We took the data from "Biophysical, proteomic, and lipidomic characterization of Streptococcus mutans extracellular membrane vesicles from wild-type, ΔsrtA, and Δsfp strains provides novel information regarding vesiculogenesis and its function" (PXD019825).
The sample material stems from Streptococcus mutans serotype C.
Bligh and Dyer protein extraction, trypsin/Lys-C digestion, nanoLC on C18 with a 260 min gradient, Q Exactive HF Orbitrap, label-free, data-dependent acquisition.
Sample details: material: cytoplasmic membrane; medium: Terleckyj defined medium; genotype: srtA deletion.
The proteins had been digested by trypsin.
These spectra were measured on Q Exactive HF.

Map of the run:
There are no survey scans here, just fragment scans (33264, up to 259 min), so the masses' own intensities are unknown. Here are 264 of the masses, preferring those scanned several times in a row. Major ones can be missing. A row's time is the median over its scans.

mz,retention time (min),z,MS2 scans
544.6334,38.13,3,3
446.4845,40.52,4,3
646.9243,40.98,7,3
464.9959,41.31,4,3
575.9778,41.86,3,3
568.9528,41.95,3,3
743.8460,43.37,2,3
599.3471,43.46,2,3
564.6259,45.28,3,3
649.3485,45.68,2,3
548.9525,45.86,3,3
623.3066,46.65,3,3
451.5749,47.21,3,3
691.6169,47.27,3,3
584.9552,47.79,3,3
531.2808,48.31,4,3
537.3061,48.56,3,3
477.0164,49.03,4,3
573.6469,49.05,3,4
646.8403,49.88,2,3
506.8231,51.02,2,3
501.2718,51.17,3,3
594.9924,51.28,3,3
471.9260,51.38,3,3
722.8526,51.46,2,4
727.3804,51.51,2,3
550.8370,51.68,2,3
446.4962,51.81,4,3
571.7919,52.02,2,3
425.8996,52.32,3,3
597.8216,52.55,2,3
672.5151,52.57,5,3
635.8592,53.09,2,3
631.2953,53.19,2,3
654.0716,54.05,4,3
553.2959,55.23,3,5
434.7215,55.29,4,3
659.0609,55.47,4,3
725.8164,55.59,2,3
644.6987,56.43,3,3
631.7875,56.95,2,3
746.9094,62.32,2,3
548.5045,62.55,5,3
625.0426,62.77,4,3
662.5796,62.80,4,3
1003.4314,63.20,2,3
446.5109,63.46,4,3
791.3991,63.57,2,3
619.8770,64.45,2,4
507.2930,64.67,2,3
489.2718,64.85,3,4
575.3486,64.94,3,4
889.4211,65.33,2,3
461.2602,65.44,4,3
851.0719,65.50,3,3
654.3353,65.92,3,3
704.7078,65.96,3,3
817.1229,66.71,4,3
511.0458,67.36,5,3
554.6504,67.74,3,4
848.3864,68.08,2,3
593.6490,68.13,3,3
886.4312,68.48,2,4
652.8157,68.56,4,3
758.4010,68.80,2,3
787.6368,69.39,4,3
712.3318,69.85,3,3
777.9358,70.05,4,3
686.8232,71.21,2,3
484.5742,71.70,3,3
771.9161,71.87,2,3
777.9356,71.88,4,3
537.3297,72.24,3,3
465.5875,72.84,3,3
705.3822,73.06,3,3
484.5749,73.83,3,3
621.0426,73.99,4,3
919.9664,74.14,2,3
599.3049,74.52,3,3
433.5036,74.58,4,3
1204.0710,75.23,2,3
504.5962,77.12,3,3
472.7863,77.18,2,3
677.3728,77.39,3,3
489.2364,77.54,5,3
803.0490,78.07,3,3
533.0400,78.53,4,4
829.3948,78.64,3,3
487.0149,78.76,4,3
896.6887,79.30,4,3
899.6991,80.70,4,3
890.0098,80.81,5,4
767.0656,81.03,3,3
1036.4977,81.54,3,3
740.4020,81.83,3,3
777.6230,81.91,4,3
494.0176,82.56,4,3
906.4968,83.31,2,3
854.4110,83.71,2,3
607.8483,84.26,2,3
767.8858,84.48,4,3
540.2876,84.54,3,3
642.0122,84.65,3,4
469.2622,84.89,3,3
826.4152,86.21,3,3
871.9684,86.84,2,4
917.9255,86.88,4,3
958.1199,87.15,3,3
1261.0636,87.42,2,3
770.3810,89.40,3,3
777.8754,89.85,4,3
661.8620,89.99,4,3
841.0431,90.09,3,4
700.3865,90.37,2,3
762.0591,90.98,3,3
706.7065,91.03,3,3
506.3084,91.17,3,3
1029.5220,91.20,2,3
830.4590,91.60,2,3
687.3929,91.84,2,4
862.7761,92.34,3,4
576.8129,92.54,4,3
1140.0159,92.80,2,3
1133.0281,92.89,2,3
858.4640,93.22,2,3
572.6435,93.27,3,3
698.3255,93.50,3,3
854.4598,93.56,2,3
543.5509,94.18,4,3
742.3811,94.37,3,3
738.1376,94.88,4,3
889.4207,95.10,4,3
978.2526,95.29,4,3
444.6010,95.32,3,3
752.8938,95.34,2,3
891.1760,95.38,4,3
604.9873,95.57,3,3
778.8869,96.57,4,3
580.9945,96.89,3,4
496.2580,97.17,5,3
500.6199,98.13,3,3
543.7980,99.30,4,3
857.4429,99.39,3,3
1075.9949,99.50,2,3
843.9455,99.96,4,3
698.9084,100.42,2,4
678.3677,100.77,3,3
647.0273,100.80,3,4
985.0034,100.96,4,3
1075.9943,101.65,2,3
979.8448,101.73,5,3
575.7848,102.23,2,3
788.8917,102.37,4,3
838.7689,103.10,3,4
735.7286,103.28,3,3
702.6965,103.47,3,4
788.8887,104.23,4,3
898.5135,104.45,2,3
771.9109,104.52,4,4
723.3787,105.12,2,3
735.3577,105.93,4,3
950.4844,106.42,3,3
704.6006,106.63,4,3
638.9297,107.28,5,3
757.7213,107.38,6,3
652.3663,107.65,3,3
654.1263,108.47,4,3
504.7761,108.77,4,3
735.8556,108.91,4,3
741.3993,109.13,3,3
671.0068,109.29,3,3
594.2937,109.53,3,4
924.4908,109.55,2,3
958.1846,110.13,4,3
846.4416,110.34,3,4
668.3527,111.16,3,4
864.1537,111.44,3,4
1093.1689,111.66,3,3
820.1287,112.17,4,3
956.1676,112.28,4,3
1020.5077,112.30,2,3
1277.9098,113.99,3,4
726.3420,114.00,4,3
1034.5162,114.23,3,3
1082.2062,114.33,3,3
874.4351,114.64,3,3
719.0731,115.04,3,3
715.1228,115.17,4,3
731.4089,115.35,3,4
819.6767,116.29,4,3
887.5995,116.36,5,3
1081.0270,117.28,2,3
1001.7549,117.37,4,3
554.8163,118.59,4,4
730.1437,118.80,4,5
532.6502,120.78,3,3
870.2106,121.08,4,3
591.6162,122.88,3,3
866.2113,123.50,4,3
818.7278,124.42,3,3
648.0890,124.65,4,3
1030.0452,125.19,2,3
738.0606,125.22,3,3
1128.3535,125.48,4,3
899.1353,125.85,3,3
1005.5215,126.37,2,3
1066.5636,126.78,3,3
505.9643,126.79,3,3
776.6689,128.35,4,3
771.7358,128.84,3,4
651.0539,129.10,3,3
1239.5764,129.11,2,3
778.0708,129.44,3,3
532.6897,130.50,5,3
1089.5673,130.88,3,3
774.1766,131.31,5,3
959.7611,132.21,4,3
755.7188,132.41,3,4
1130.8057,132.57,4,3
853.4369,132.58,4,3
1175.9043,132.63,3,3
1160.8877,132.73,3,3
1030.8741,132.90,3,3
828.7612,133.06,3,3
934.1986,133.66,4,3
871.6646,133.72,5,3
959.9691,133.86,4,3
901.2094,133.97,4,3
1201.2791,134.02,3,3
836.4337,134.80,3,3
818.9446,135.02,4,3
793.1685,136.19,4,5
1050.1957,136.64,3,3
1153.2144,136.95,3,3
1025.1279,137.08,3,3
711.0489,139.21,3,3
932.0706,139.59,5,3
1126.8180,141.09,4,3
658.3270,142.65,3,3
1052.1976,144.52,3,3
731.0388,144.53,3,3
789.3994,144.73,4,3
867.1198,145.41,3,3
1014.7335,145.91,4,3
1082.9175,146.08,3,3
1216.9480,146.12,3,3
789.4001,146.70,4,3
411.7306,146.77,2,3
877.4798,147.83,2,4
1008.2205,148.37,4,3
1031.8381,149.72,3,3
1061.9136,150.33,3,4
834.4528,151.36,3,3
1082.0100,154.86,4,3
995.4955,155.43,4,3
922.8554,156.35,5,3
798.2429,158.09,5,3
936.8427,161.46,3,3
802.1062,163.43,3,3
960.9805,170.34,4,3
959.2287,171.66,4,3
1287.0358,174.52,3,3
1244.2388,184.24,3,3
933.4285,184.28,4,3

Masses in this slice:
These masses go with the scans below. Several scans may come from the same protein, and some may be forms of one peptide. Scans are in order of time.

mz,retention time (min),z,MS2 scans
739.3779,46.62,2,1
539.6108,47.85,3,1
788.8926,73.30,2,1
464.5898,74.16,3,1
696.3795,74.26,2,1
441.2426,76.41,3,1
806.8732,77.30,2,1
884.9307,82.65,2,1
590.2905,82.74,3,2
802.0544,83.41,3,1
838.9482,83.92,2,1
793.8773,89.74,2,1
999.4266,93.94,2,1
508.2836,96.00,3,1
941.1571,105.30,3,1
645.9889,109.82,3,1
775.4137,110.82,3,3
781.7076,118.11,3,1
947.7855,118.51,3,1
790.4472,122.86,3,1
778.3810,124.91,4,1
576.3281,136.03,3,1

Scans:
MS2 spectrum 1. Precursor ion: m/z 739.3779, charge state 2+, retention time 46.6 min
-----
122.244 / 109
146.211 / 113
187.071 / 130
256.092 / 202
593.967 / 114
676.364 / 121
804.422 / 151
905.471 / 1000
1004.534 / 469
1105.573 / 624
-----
Fragment assignments: 905.471 = y8, 1105.573 = y10, 1004.534 = y9, 256.092 = b3-H2O, 804.422 = y7, 187.071 = b2, 676.364 = y6
ID: GESVTVTQAITESR - fairly high

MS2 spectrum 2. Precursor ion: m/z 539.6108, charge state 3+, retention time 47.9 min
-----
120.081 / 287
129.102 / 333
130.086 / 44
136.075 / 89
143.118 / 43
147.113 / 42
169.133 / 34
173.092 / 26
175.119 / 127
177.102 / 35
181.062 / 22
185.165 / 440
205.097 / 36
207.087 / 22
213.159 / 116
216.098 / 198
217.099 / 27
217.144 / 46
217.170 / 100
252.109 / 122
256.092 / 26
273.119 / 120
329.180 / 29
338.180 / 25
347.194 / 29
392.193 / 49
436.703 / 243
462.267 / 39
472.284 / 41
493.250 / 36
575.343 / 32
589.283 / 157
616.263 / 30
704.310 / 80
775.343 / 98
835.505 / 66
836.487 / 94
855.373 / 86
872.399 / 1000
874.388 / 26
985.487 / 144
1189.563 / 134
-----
Fragment assignments: 872.399 = y7, 185.165 = a2, 120.081 = immonium F, 436.703 = y7++, 216.098 = internal SQ, 589.283 = y4, 985.487 = y8, 1189.563 = y10, 175.119 = y1, 252.109 = internal NH, 273.119 = internal SQG, 213.159 = b2, 775.343 = y6, 136.075 = immonium Y, 855.373 = y7-NH3, 704.310 = y5, 493.250 = y8++, 205.097 = internal GF, 177.102 = internal GF-CO, 217.099 = internal SQ isotope, 338.180 = y2
ID: LVSQGFLPADNHYR - high

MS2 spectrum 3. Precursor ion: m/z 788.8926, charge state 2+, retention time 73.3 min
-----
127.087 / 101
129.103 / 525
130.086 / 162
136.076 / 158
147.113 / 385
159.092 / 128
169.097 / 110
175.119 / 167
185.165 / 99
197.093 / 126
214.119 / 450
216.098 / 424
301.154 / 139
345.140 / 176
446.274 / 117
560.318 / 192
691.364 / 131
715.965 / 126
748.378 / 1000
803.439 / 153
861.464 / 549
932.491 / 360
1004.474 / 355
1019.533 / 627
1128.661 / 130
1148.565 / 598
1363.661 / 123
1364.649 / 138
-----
Fragment assignments: 748.378 = y6, 1019.533 = y9, 1148.565 = y10, 861.464 = y7, 129.103 = y1-H2O, 214.119 = b2, 216.098 = internal SQ, 147.113 = y1, 932.491 = y8, 560.318 = y4, 345.140 = internal SQE, 130.086 = y1-NH3, 301.154 = b3, 691.364 = y5, 159.092 = immonium W, 197.093 = b2-NH3, 1363.661 = y12, 446.274 = y3
ID: VNSQESALGMNWIK - high

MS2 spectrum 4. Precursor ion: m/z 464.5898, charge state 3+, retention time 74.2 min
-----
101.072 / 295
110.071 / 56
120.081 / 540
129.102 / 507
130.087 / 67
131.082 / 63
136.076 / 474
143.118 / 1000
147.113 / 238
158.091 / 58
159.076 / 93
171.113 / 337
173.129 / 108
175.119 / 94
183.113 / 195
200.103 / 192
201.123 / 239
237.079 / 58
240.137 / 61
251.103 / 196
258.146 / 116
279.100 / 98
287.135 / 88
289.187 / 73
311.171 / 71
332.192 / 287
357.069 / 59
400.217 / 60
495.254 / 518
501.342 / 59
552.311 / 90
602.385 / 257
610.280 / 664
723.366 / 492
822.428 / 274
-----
Fragment assignments: 143.118 = a2, 610.280 = y5, 495.254 = y4, 129.102 = y1-H2O, 723.366 = y6, 136.076 = immonium Y, 171.113 = b2, 101.072 = immonium Q, 332.192 = y3, 822.428 = y7, 201.123 = internal LS, 147.113 = y1, 183.113 = internal LS-H2O, 200.103 = internal AQ, 258.146 = y2-NH3, 173.129 = internal LS-CO, 159.076 = internal SA, 552.311 = b6-H2O, 287.135 = internal SAQ, 130.087 = y1-NH3, 131.082 = internal SA-CO, 400.217 = internal LSAQ
ID: GLLSAQVLDYGQK - high

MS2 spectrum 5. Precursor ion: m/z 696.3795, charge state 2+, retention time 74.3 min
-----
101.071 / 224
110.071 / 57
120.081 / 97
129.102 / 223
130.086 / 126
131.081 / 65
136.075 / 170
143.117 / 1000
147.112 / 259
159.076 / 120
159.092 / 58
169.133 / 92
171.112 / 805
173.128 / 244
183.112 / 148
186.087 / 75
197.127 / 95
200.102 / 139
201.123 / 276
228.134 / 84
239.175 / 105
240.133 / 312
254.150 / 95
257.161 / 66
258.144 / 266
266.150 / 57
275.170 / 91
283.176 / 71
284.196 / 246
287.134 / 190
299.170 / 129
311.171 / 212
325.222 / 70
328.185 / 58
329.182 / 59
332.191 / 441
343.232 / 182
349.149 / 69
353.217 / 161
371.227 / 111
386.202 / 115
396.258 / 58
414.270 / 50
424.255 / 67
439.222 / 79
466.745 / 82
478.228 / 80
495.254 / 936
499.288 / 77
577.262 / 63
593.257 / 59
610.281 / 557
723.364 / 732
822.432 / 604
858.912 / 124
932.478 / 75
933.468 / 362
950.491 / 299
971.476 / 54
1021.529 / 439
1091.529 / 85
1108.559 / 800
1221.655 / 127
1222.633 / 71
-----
The same neutral mass as scan 4, at another charge and at about the same time. Recurring here: that scan's b2, y1, y3, y4, y5, y6 and y7.
Fragment assignments: 143.117 = a2, 495.254 = y4, 171.112 = b2, 1108.559 = y10, 723.364 = y6, 822.432 = y7, 610.281 = y5, 332.191 = y3, 1021.529 = y9, 933.468 = y8-NH3, 950.491 = y8, 201.123 = internal LS, 258.144 = y2-NH3, 147.112 = y1, 284.196 = b3, 173.128 = internal LS-CO, 101.071 = immonium Q, 129.102 = y1-H2O, 287.134 = internal SAQ, 343.232 = a4, 136.075 = immonium Y, 353.217 = b4-H2O, 183.112 = internal LS-H2O, 200.102 = internal AQ, 299.170 = internal AQV, 130.086 = y1-NH3, 159.076 = internal SA, 386.202 = internal SAQV, 371.227 = b4, 275.170 = y2, 1091.529 = y10-NH3, 228.134 = internal QV, 466.745 = y8-H2O++, 478.228 = y4-NH3, 932.478 = y8-H2O, 186.087 = internal GQ, 349.149 = internal YGQ, 424.255 = b5-H2O, 257.161 = y2-H2O, 131.081 = internal SA-CO, 593.257 = y5-NH3, 328.185 = internal VLD
ID: GLLSAQVLDYGQK - high

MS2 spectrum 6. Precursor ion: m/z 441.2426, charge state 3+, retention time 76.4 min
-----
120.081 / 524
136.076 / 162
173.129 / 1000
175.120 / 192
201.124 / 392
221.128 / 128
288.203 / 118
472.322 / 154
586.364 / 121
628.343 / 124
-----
Fragment assignments: 173.129 = a2, 120.081 = immonium F, 201.124 = b2, 175.120 = y1, 472.322 = y4, 586.364 = y5, 288.203 = y2
ID: SLATFDTNALIR - fairly high

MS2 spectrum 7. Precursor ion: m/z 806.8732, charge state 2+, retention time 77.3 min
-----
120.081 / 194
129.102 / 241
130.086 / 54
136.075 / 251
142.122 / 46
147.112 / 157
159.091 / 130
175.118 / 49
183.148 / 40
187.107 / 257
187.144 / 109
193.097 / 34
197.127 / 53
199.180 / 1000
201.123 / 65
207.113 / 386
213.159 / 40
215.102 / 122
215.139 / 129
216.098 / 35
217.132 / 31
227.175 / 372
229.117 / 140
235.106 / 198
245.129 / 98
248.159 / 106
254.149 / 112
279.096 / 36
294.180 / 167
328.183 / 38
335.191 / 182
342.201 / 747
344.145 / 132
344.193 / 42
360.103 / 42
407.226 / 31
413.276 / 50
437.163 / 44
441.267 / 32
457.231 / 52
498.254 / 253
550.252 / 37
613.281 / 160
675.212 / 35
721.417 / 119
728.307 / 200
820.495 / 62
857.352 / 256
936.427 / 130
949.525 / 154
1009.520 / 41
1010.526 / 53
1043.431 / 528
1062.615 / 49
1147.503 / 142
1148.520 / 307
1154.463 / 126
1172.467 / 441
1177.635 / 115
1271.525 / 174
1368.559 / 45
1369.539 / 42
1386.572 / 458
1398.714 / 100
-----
Fragment assignments: 199.180 = a2, 342.201 = b3, 1043.431 = y8, 1386.572 = y11, 1172.467 = y9, 227.175 = b2, 187.107 = internal DV-CO, 857.352 = y7, 498.254 = y4, 136.075 = immonium Y, 129.102 = y1-H2O, 728.307 = y6, 335.191 = y3, 1271.525 = y10, 613.281 = y5, 147.112 = y1, 229.117 = internal ID, 344.145 = internal DVE, 159.091 = immonium W, 1154.463 = y9-H2O, 215.102 = internal DV, 248.159 = y2, 201.123 = internal ID-CO, 130.086 = y1-NH3, 457.231 = internal IDVE, 413.276 = a4, 1368.559 = y11-H2O, 360.103 = internal EDD, 1369.539 = y11-NH3, 328.183 = internal IDV, 279.096 = internal DY, 441.267 = b4
ID: LIDVEWEDDYSTK - high
Probably mixed in: LTGYDIEVAKEVFK (2+, m/z 806.44): 215.139 = b2, 294.180 = y2, 550.252 = b5, 721.417 = y6, 820.495 = y7, 1062.615 = y9, 1177.635 = y10

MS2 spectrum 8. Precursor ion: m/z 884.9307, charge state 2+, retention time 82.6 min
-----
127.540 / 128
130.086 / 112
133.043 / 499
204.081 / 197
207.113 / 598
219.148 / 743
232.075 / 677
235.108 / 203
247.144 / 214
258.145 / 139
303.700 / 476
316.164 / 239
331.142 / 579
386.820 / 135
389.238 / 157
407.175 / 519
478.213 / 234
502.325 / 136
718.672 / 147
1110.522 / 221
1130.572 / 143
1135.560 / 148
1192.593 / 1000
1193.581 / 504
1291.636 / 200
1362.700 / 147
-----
Fragment assignments: 1192.593 = y10, 219.148 = a2, 232.075 = internal C(cam)A, 331.142 = internal VC(cam)A, 407.175 = b3, 133.043 = immonium C(cam), 478.213 = b4, 247.144 = b2, 1291.636 = y11, 204.081 = internal C(cam)A-CO, 389.238 = y3, 1135.560 = y9, 1362.700 = y12, 258.145 = y2-H2O, 502.325 = y4, 130.086 = y1-NH3
ID: FVC(cam)AVGDENFQILEK - high

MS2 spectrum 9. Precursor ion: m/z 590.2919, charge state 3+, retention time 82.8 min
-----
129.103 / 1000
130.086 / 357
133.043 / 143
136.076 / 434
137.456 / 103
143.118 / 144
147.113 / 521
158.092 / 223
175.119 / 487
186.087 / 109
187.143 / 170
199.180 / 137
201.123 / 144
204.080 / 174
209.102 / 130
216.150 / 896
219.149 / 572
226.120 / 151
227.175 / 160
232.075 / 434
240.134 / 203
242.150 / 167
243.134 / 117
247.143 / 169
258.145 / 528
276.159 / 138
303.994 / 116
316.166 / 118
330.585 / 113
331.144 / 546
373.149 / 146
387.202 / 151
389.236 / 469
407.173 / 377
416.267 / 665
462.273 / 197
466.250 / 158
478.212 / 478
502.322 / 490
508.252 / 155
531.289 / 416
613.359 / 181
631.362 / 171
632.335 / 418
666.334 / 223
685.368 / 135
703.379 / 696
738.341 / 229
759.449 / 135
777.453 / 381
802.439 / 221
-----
Same neutral mass as scan 8, at another charge and at about the same time. Recurring here: scan 8's b2, b3, b4, y3 and y4.
Fragment assignments: 129.103 = y1-H2O, 219.149 = a2, 331.144 = internal VC(cam)A, 258.145 = y2-H2O, 147.113 = y1, 502.322 = y4, 478.212 = b4, 389.236 = y3, 777.453 = y6, 407.173 = b3, 130.086 = y1-NH3, 613.359 = y5-NH3, 247.143 = b2, 133.043 = immonium C(cam), 276.159 = y2, 759.449 = y6-H2O
ID: FVC(cam)AVGDENFQILEK - high

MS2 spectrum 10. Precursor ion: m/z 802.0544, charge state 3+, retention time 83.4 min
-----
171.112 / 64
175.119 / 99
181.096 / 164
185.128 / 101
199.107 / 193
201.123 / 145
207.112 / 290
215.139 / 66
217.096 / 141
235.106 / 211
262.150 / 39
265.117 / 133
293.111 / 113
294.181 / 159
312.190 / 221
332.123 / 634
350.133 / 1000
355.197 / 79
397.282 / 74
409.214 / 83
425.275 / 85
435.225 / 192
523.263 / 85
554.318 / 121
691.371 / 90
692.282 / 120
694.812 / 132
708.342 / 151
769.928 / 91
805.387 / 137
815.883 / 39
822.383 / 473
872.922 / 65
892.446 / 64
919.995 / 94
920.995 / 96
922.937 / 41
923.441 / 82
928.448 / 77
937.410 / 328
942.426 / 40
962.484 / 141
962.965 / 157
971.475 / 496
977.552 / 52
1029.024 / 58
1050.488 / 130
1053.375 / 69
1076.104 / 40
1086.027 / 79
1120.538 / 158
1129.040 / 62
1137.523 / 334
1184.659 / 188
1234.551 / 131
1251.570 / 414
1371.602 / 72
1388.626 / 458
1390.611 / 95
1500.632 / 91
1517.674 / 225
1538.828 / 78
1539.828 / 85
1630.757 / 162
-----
Fragment assignments: 350.133 = b3, 332.123 = b3-H2O, 971.475 = y17++, 822.383 = y7, 1388.626 = y12, 1251.570 = y11, 1137.523 = y10, 937.410 = y8, 207.112 = a2, 1517.674 = y13, 312.190 = internal LPT, 235.106 = b2, 199.107 = internal PT, 181.096 = internal PT-H2O, 1630.757 = y14, 294.181 = internal LPT-H2O, 1120.538 = y20-NH3++, 962.965 = y17-NH3++, 708.342 = y6, 201.123 = internal SI, 217.096 = b2-H2O, 694.812 = y12++, 1234.551 = y11-NH3, 1050.488 = y9, 554.318 = internal PTILE, 175.119 = y1, 1500.632 = y13-NH3, 691.371 = internal PTILEH, 523.263 = y4, 425.275 = internal LPTI, 409.214 = y3, 923.441 = y16++ isotope, 1371.602 = y12-NH3, 215.139 = internal TI, 171.112 = internal PT-CO, 1129.040 = y20++, 922.937 = y16++, 815.883 = y14++, 262.150 = y2
ID: FSDLPTILEHNSIDNGQNFSR - high

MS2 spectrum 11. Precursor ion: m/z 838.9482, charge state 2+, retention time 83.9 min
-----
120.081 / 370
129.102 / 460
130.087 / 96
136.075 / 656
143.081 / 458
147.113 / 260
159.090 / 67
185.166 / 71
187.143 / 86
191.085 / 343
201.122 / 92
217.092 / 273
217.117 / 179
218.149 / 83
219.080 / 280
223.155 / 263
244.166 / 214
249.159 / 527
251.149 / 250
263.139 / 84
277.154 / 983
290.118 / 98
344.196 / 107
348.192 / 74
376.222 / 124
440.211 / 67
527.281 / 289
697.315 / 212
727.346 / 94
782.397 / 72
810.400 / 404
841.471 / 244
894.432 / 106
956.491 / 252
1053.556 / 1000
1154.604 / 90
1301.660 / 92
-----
Fragment assignments: 1053.556 = y10, 277.154 = b2, 136.075 = immonium Y, 249.159 = a2, 129.102 = y1-H2O, 120.081 = immonium F, 527.281 = y10++, 147.113 = y1, 956.491 = y9, 841.471 = y8, 244.166 = y2, 376.222 = b3, 130.087 = y1-NH3, 1301.660 = y12, 1154.604 = y11, 263.139 = internal YV, 348.192 = internal VFT, 782.397 = y14++, 440.211 = internal PN(deam)GAV
ID: IYVFTPN(deam)GAVQELPK - high

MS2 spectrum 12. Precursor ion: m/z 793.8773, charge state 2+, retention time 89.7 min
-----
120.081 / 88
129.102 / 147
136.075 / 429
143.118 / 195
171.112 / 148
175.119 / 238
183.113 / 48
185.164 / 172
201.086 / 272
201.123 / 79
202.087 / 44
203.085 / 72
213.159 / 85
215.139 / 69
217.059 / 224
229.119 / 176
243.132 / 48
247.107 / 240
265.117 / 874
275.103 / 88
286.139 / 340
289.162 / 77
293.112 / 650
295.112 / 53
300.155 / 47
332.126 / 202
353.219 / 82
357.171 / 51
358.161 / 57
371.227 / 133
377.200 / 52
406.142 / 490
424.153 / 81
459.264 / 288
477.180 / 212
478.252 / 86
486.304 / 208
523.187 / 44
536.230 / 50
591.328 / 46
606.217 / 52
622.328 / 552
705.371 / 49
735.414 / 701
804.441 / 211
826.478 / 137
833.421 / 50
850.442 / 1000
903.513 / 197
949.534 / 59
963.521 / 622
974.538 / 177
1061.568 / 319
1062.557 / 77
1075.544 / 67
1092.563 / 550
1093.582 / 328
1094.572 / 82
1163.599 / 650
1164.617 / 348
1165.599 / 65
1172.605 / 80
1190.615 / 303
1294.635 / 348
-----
Fragment assignments: 850.442 = y7, 265.117 = a2, 735.414 = y6, 293.112 = b2, 1163.599 = y10, 963.521 = y8, 622.328 = y5, 1092.563 = y9, 406.142 = b3-H2O, 136.075 = immonium Y, 1294.635 = y11, 459.264 = y4, 201.086 = internal AE, 175.119 = y1, 477.180 = b4-H2O, 332.126 = internal MAE, 143.118 = internal GL-CO, 229.119 = internal ID, 171.112 = internal GL, 275.103 = b2-H2O, 424.153 = b3, 201.123 = internal ID-CO, 289.162 = y2, 203.085 = internal MA, 215.139 = internal EI-CO, 1075.544 = y9-NH3, 358.161 = internal EID, 295.112 = internal YM, 606.217 = b5-H2O, 833.421 = y7-NH3, 243.132 = internal EI
ID: EYMAEIDIYGLNR - high

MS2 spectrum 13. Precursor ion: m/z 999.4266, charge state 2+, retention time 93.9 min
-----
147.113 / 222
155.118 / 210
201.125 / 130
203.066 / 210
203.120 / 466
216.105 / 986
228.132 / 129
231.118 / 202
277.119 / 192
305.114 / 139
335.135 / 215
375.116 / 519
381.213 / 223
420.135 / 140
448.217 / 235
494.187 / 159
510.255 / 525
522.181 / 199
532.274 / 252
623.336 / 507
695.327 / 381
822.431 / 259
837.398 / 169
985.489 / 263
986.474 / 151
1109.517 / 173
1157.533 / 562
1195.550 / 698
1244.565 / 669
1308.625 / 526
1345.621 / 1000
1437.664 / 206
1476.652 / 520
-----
Fragment assignments: 1345.621 = y12, 1244.565 = y11, 1157.533 = y10, 510.255 = y4, 1476.652 = y13, 375.116 = b4, 623.336 = y5, 985.489 = y8, 822.431 = y7, 381.213 = y3, 147.113 = y1, 203.066 = b2, 522.181 = b5, 494.187 = a5
ID: DSDGFMTSGDYAQIESFK - high
Probably mixed in: IGYNLELSGDVAAYGQAEK (2+, m/z 999.49): 448.217 = b4, 532.274 = y5, 695.327 = y6, 1195.550 = y12

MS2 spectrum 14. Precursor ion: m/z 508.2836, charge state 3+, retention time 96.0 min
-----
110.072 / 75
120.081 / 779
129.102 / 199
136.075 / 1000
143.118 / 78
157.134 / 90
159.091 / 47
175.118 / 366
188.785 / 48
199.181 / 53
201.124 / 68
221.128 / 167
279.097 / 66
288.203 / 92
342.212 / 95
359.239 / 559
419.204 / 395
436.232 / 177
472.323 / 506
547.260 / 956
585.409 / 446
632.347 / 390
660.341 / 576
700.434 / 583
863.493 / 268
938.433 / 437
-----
Fragment assignments: 136.075 = immonium Y, 547.260 = b4, 120.081 = immonium F, 700.434 = y6, 660.341 = b5, 359.239 = y3, 472.323 = y4, 585.409 = y5, 938.433 = b7, 419.204 = b3, 632.347 = a5, 175.118 = y1, 863.493 = y7, 342.212 = y3-NH3, 288.203 = y2, 279.097 = internal YD
ID: RFDQIYDLIAIR - high

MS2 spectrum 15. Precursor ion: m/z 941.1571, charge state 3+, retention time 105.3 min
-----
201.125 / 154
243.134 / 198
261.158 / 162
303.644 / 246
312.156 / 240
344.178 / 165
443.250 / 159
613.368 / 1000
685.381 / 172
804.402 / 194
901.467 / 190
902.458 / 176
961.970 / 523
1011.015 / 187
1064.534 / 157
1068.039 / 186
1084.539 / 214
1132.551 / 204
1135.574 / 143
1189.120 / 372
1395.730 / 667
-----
Fragment assignments: 613.368 = y5, 1395.730 = y12, 1011.015 = y17++, 344.178 = b6++, 443.250 = internal LTDL
ID: KQSQQSLESFVYPLTDLQDPEVLR isolated at M+1 - low

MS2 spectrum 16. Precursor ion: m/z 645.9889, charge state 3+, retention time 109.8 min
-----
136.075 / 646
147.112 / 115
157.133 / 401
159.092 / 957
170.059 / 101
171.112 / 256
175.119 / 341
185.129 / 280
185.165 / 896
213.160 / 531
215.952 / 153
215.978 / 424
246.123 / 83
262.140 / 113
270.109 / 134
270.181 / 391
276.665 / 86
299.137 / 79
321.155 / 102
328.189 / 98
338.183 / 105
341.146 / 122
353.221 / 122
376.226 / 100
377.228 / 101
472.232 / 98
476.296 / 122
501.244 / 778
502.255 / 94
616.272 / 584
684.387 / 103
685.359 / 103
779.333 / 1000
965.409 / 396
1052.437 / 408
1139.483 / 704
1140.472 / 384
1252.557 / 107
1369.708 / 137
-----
Fragment assignments: 779.333 = y5, 159.092 = immonium W, 185.165 = a2, 501.244 = y3, 1139.483 = y8, 136.075 = immonium Y, 616.272 = y4, 213.160 = b2, 1052.437 = y7, 157.133 = internal IA-CO, 965.409 = y6, 175.119 = y1, 185.129 = internal IA, 1252.557 = y9, 338.183 = y2, 684.387 = b7, 321.155 = y2-NH3
ID: VIIAESAISSWYDYYR - high

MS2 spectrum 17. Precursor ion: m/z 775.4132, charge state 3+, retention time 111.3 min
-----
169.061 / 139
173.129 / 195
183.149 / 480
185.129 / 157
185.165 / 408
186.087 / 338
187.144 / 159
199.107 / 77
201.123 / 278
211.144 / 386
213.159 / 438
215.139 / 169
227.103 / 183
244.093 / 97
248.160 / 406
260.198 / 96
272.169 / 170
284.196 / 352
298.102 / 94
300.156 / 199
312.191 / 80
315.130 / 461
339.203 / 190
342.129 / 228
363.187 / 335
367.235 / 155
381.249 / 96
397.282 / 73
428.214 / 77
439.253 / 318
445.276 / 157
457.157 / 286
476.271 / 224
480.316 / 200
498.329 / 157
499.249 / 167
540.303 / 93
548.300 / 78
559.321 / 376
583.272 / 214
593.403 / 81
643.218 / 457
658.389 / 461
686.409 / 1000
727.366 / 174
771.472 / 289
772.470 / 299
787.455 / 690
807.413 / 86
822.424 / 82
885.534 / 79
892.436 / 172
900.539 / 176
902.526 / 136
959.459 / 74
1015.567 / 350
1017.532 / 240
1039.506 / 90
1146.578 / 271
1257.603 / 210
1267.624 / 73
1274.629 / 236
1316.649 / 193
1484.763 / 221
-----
Fragment assignments: 315.130 = b3, 658.389 = y6, 559.321 = y5, 186.087 = b2, 439.253 = internal IDLP, 771.472 = y7, 1146.578 = y10, 1017.532 = y9, 1274.629 = y11, 1484.763 = y13, 583.272 = internal PIQED, 1257.603 = y11-NH3, 300.156 = internal AID, 339.203 = internal PIQ, 727.366 = b7, 499.249 = b5, 445.276 = y4, 169.061 = b2-NH3, 902.526 = y8, 260.198 = y2, 298.102 = b3-NH3, 822.424 = b8-H2O, 428.214 = b4
ID: ANEIAIDLPIQEDMLVNGQIK - high
Probably mixed in: VLALTIGNPEDDADITPLIDTK (3+, m/z 775.41): 213.159 = b2, 248.160 = y2, 284.196 = b3, 363.187 = y3, 397.282 = b4, 476.271 = y4, 498.329 = b5, 686.409 = y6, 787.455 = y7, 900.539 = y8, 1015.567 = y9, 1316.649 = y12

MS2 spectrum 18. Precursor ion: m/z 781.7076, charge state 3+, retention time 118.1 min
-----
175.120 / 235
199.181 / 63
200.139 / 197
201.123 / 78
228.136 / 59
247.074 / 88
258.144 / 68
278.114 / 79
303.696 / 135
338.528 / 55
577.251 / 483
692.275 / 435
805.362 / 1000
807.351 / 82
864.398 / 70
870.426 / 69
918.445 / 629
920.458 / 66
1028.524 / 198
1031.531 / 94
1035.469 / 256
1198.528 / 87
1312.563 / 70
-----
Fragment assignments: 805.362 = y6, 918.445 = y7, 577.251 = y4, 692.275 = y5, 1035.469 = b9, 175.120 = y1, 200.139 = internal NL-CO, 1031.531 = y8, 247.074 = b2, 1198.528 = b10, 278.114 = internal YN, 1312.563 = b11, 258.144 = internal EK, 228.136 = internal NL
ID: MDFEKIEAAYNLLLDNC(cam)QR - high

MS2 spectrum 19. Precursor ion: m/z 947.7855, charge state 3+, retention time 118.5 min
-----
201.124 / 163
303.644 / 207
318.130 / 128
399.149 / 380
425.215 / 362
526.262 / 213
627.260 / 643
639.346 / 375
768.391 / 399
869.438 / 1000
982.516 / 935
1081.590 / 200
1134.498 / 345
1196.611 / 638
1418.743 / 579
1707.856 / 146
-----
Fragment assignments: 869.438 = y7, 982.516 = y8, 627.260 = internal PGEDID, 1196.611 = y10, 768.391 = y6, 399.149 = internal PGED, 639.346 = y5, 425.215 = y3, 1134.498 = b11, 526.262 = y4, 1081.590 = y9, 1707.856 = y15
ID: ENGLVC(cam)SPGGYPGEDIDVLTELTYSR - fairly high

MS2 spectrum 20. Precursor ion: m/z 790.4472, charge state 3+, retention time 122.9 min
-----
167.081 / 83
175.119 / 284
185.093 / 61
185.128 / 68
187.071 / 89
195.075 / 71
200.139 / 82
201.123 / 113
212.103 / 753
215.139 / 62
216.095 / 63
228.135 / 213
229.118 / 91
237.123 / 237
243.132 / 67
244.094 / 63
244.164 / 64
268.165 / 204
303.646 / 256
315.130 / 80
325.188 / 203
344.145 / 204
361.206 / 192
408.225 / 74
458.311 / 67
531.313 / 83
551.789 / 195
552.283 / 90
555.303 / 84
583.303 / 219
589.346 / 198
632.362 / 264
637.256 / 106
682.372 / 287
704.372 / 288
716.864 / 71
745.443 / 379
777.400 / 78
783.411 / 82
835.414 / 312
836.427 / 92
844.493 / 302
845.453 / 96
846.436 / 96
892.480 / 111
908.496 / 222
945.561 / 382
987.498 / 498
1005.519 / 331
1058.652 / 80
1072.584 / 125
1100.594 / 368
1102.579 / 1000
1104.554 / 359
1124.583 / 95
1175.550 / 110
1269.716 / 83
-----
Fragment assignments: 987.498 = b9, 945.561 = y9, 745.443 = y7, 1100.594 = b10, 844.493 = y16++, 704.372 = b13-NH3++, 682.372 = b6, 632.362 = y6, 583.303 = b5, 268.165 = internal GIP, 325.188 = internal IPN, 361.206 = y3, 555.303 = a5, 531.313 = y5, 783.411 = b7, 1058.652 = y10
ID: FANIHVTFGIPNLTVLTAVVDK - high
Probably mixed in: TYGEGFIIADQAPGLMDMAVIR (3+, m/z 790.06): 175.119 = y1, 458.311 = y4, 589.346 = y5, 835.414 = y7, 1005.519 = y9, 1102.579 = y10

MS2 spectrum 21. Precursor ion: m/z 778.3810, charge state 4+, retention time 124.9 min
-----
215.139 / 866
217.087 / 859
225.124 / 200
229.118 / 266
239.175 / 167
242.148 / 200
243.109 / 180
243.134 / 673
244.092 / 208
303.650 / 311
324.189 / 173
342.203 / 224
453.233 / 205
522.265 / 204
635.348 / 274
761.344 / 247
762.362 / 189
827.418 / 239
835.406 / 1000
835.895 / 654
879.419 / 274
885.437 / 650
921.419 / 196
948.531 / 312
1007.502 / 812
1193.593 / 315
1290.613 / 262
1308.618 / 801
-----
Fragment assignments: 835.406 = y14++, 215.139 = a2, 1007.502 = y8, 1308.618 = y11, 243.134 = b2, 1193.593 = y10, 635.348 = y5, 879.419 = y7, 229.118 = internal VE, 1290.613 = y11-H2O, 827.418 = b7, 342.203 = b3, 244.092 = internal QD, 453.233 = b4-H2O, 522.265 = y4, 225.124 = b2-H2O, 242.148 = internal LQ, 243.109 = internal GNA, 324.189 = b3-H2O
ID: ELVELQDASNGNAVDFVDSVKEDIFAER isolated at M+1 - medium; alternatively ELVELQDASN(deam)GNAVDFVDSVKEDIFAER - very low

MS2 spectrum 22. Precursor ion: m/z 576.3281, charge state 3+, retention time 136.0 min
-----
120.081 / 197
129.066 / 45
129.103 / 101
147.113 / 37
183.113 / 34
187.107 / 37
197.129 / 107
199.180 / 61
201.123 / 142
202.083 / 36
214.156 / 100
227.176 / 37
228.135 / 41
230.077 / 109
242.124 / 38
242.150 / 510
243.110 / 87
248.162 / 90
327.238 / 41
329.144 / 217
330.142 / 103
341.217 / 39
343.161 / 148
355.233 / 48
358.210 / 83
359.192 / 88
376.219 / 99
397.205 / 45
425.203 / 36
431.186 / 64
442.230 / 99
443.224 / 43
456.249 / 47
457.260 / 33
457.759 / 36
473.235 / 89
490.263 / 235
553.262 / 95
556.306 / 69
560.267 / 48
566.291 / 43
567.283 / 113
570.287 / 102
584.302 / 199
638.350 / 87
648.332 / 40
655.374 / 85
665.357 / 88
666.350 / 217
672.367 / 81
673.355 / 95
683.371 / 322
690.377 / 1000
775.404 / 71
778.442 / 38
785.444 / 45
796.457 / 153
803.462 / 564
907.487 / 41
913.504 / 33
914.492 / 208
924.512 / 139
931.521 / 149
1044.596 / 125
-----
Fragment assignments: 690.377 = y6, 803.462 = y7, 242.150 = b3, 683.371 = b7, 490.263 = y4, 329.144 = internal NDV, 666.350 = b7-NH3, 914.492 = y8-NH3, 584.302 = b6, 796.457 = b8, 931.521 = y8, 343.161 = internal LND, 201.123 = internal LS, 924.512 = b9, 1044.596 = y9, 567.283 = b6-NH3, 230.077 = internal ND, 330.142 = internal SNQ, 129.103 = y1-H2O, 214.156 = a3, 376.219 = y3, 442.230 = internal LNDV, 673.355 = y6-NH3, 248.162 = y2, 473.235 = y4-NH3, 359.192 = y3-NH3, 665.357 = b7-H2O, 243.110 = internal NQ, 655.374 = a7, 358.210 = y3-H2O, 672.367 = y6-H2O, 556.306 = a6, 431.186 = internal SNQT, 199.180 = internal LL-CO, 355.233 = b4, 560.267 = y5-NH3, 785.444 = y7-H2O, 129.066 = b2, 566.291 = b6-H2O, 443.224 = internal LSNQ, 228.135 = internal LN, 327.238 = a4, 907.487 = b9-NH3, 341.217 = internal LLN, 778.442 = b8-H2O, 147.113 = y1, 227.176 = internal LL, 457.759 = y8-H2O++ isotope, 202.083 = internal SN, 183.113 = internal LS-H2O, 457.260 = y8-H2O++, 913.504 = y8-H2O
ID: AGLLNDVLQILSNQTK - high

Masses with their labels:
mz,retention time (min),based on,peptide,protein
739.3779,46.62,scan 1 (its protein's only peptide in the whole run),GESVTVTQAITESR,DUF975 family protein (A0AAX1JZL9) (rests on one peptide)
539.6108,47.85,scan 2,LVSQGFLPADNHYR,pepX
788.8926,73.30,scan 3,VNSQESALGMNWIK,GTP diphosphokinase (A0AAX1K114)
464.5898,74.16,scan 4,GLLSAQVLDYGQK,pepX
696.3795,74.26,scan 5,GLLSAQVLDYGQK,pepX
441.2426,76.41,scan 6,SLATFDTNALIR,pepX
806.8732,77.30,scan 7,LIDVEWEDDYSTK,GTP diphosphokinase (A0AAX1K114)
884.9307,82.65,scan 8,FVC(cam)AVGDENFQILEK,scrK
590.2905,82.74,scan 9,FVC(cam)AVGDENFQILEK,scrK
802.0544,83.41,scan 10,FSDLPTILEHNSIDNGQNFSR,pepX
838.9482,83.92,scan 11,IYVFTPN(deam)GAVQELPK,GTP diphosphokinase (A0AAX1K114)
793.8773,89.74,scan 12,EYMAEIDIYGLNR,GTP diphosphokinase (A0AAX1K114)
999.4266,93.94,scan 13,DSDGFMTSGDYAQIESFK,pepX
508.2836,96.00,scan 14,RFDQIYDLIAIR,GTP diphosphokinase (A0AAX1K114)
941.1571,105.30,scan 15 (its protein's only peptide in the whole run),KQSQQSLESFVYPLTDLQDPEVLR isolated at M+1 (uncertain),"Class I SAM-dependent methyltransferase (A0AAX1K2T6), if the peptide is right (rests on one peptide)"
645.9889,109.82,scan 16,VIIAESAISSWYDYYR,pepX
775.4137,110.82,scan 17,ANEIAIDLPIQEDMLVNGQIK,pepX
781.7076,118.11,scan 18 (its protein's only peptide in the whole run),MDFEKIEAAYNLLLDNC(cam)QR,Class I SAM-dependent methyltransferase (A0AAX1K2T6) (rests on one peptide)
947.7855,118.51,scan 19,ENGLVC(cam)SPGGYPGEDIDVLTELTYSR,pepX
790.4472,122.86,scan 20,FANIHVTFGIPNLTVLTAVVDK,GTP diphosphokinase (A0AAX1K114)
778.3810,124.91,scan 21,ELVELQDASNGNAVDFVDSVKEDIFAER isolated at M+1 (uncertain),GTP diphosphokinase (A0AAX1K114)
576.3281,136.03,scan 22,AGLLNDVLQILSNQTK,GTP diphosphokinase (A0AAX1K114)

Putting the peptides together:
- Scans 2, 4, 5, 6, 10, 13, 16, 17 and 19: 8 peptides of Xaa-Pro dipeptidyl-peptidase (pepX, Q8DVS2). These scans cover residues 140-153, 159-170, 295-312, 368-409, 596-616, 628-640 and 643-663 of its 758 residues.
- Scans 3, 7, 11, 12, 14, 20, 21 and 22: 8 peptides of GTP diphosphokinase (IGS65_007020, A0AAX1K114). These scans cover residues 258-269, 353-409, 648-689 and 704-725 of its 740 residues.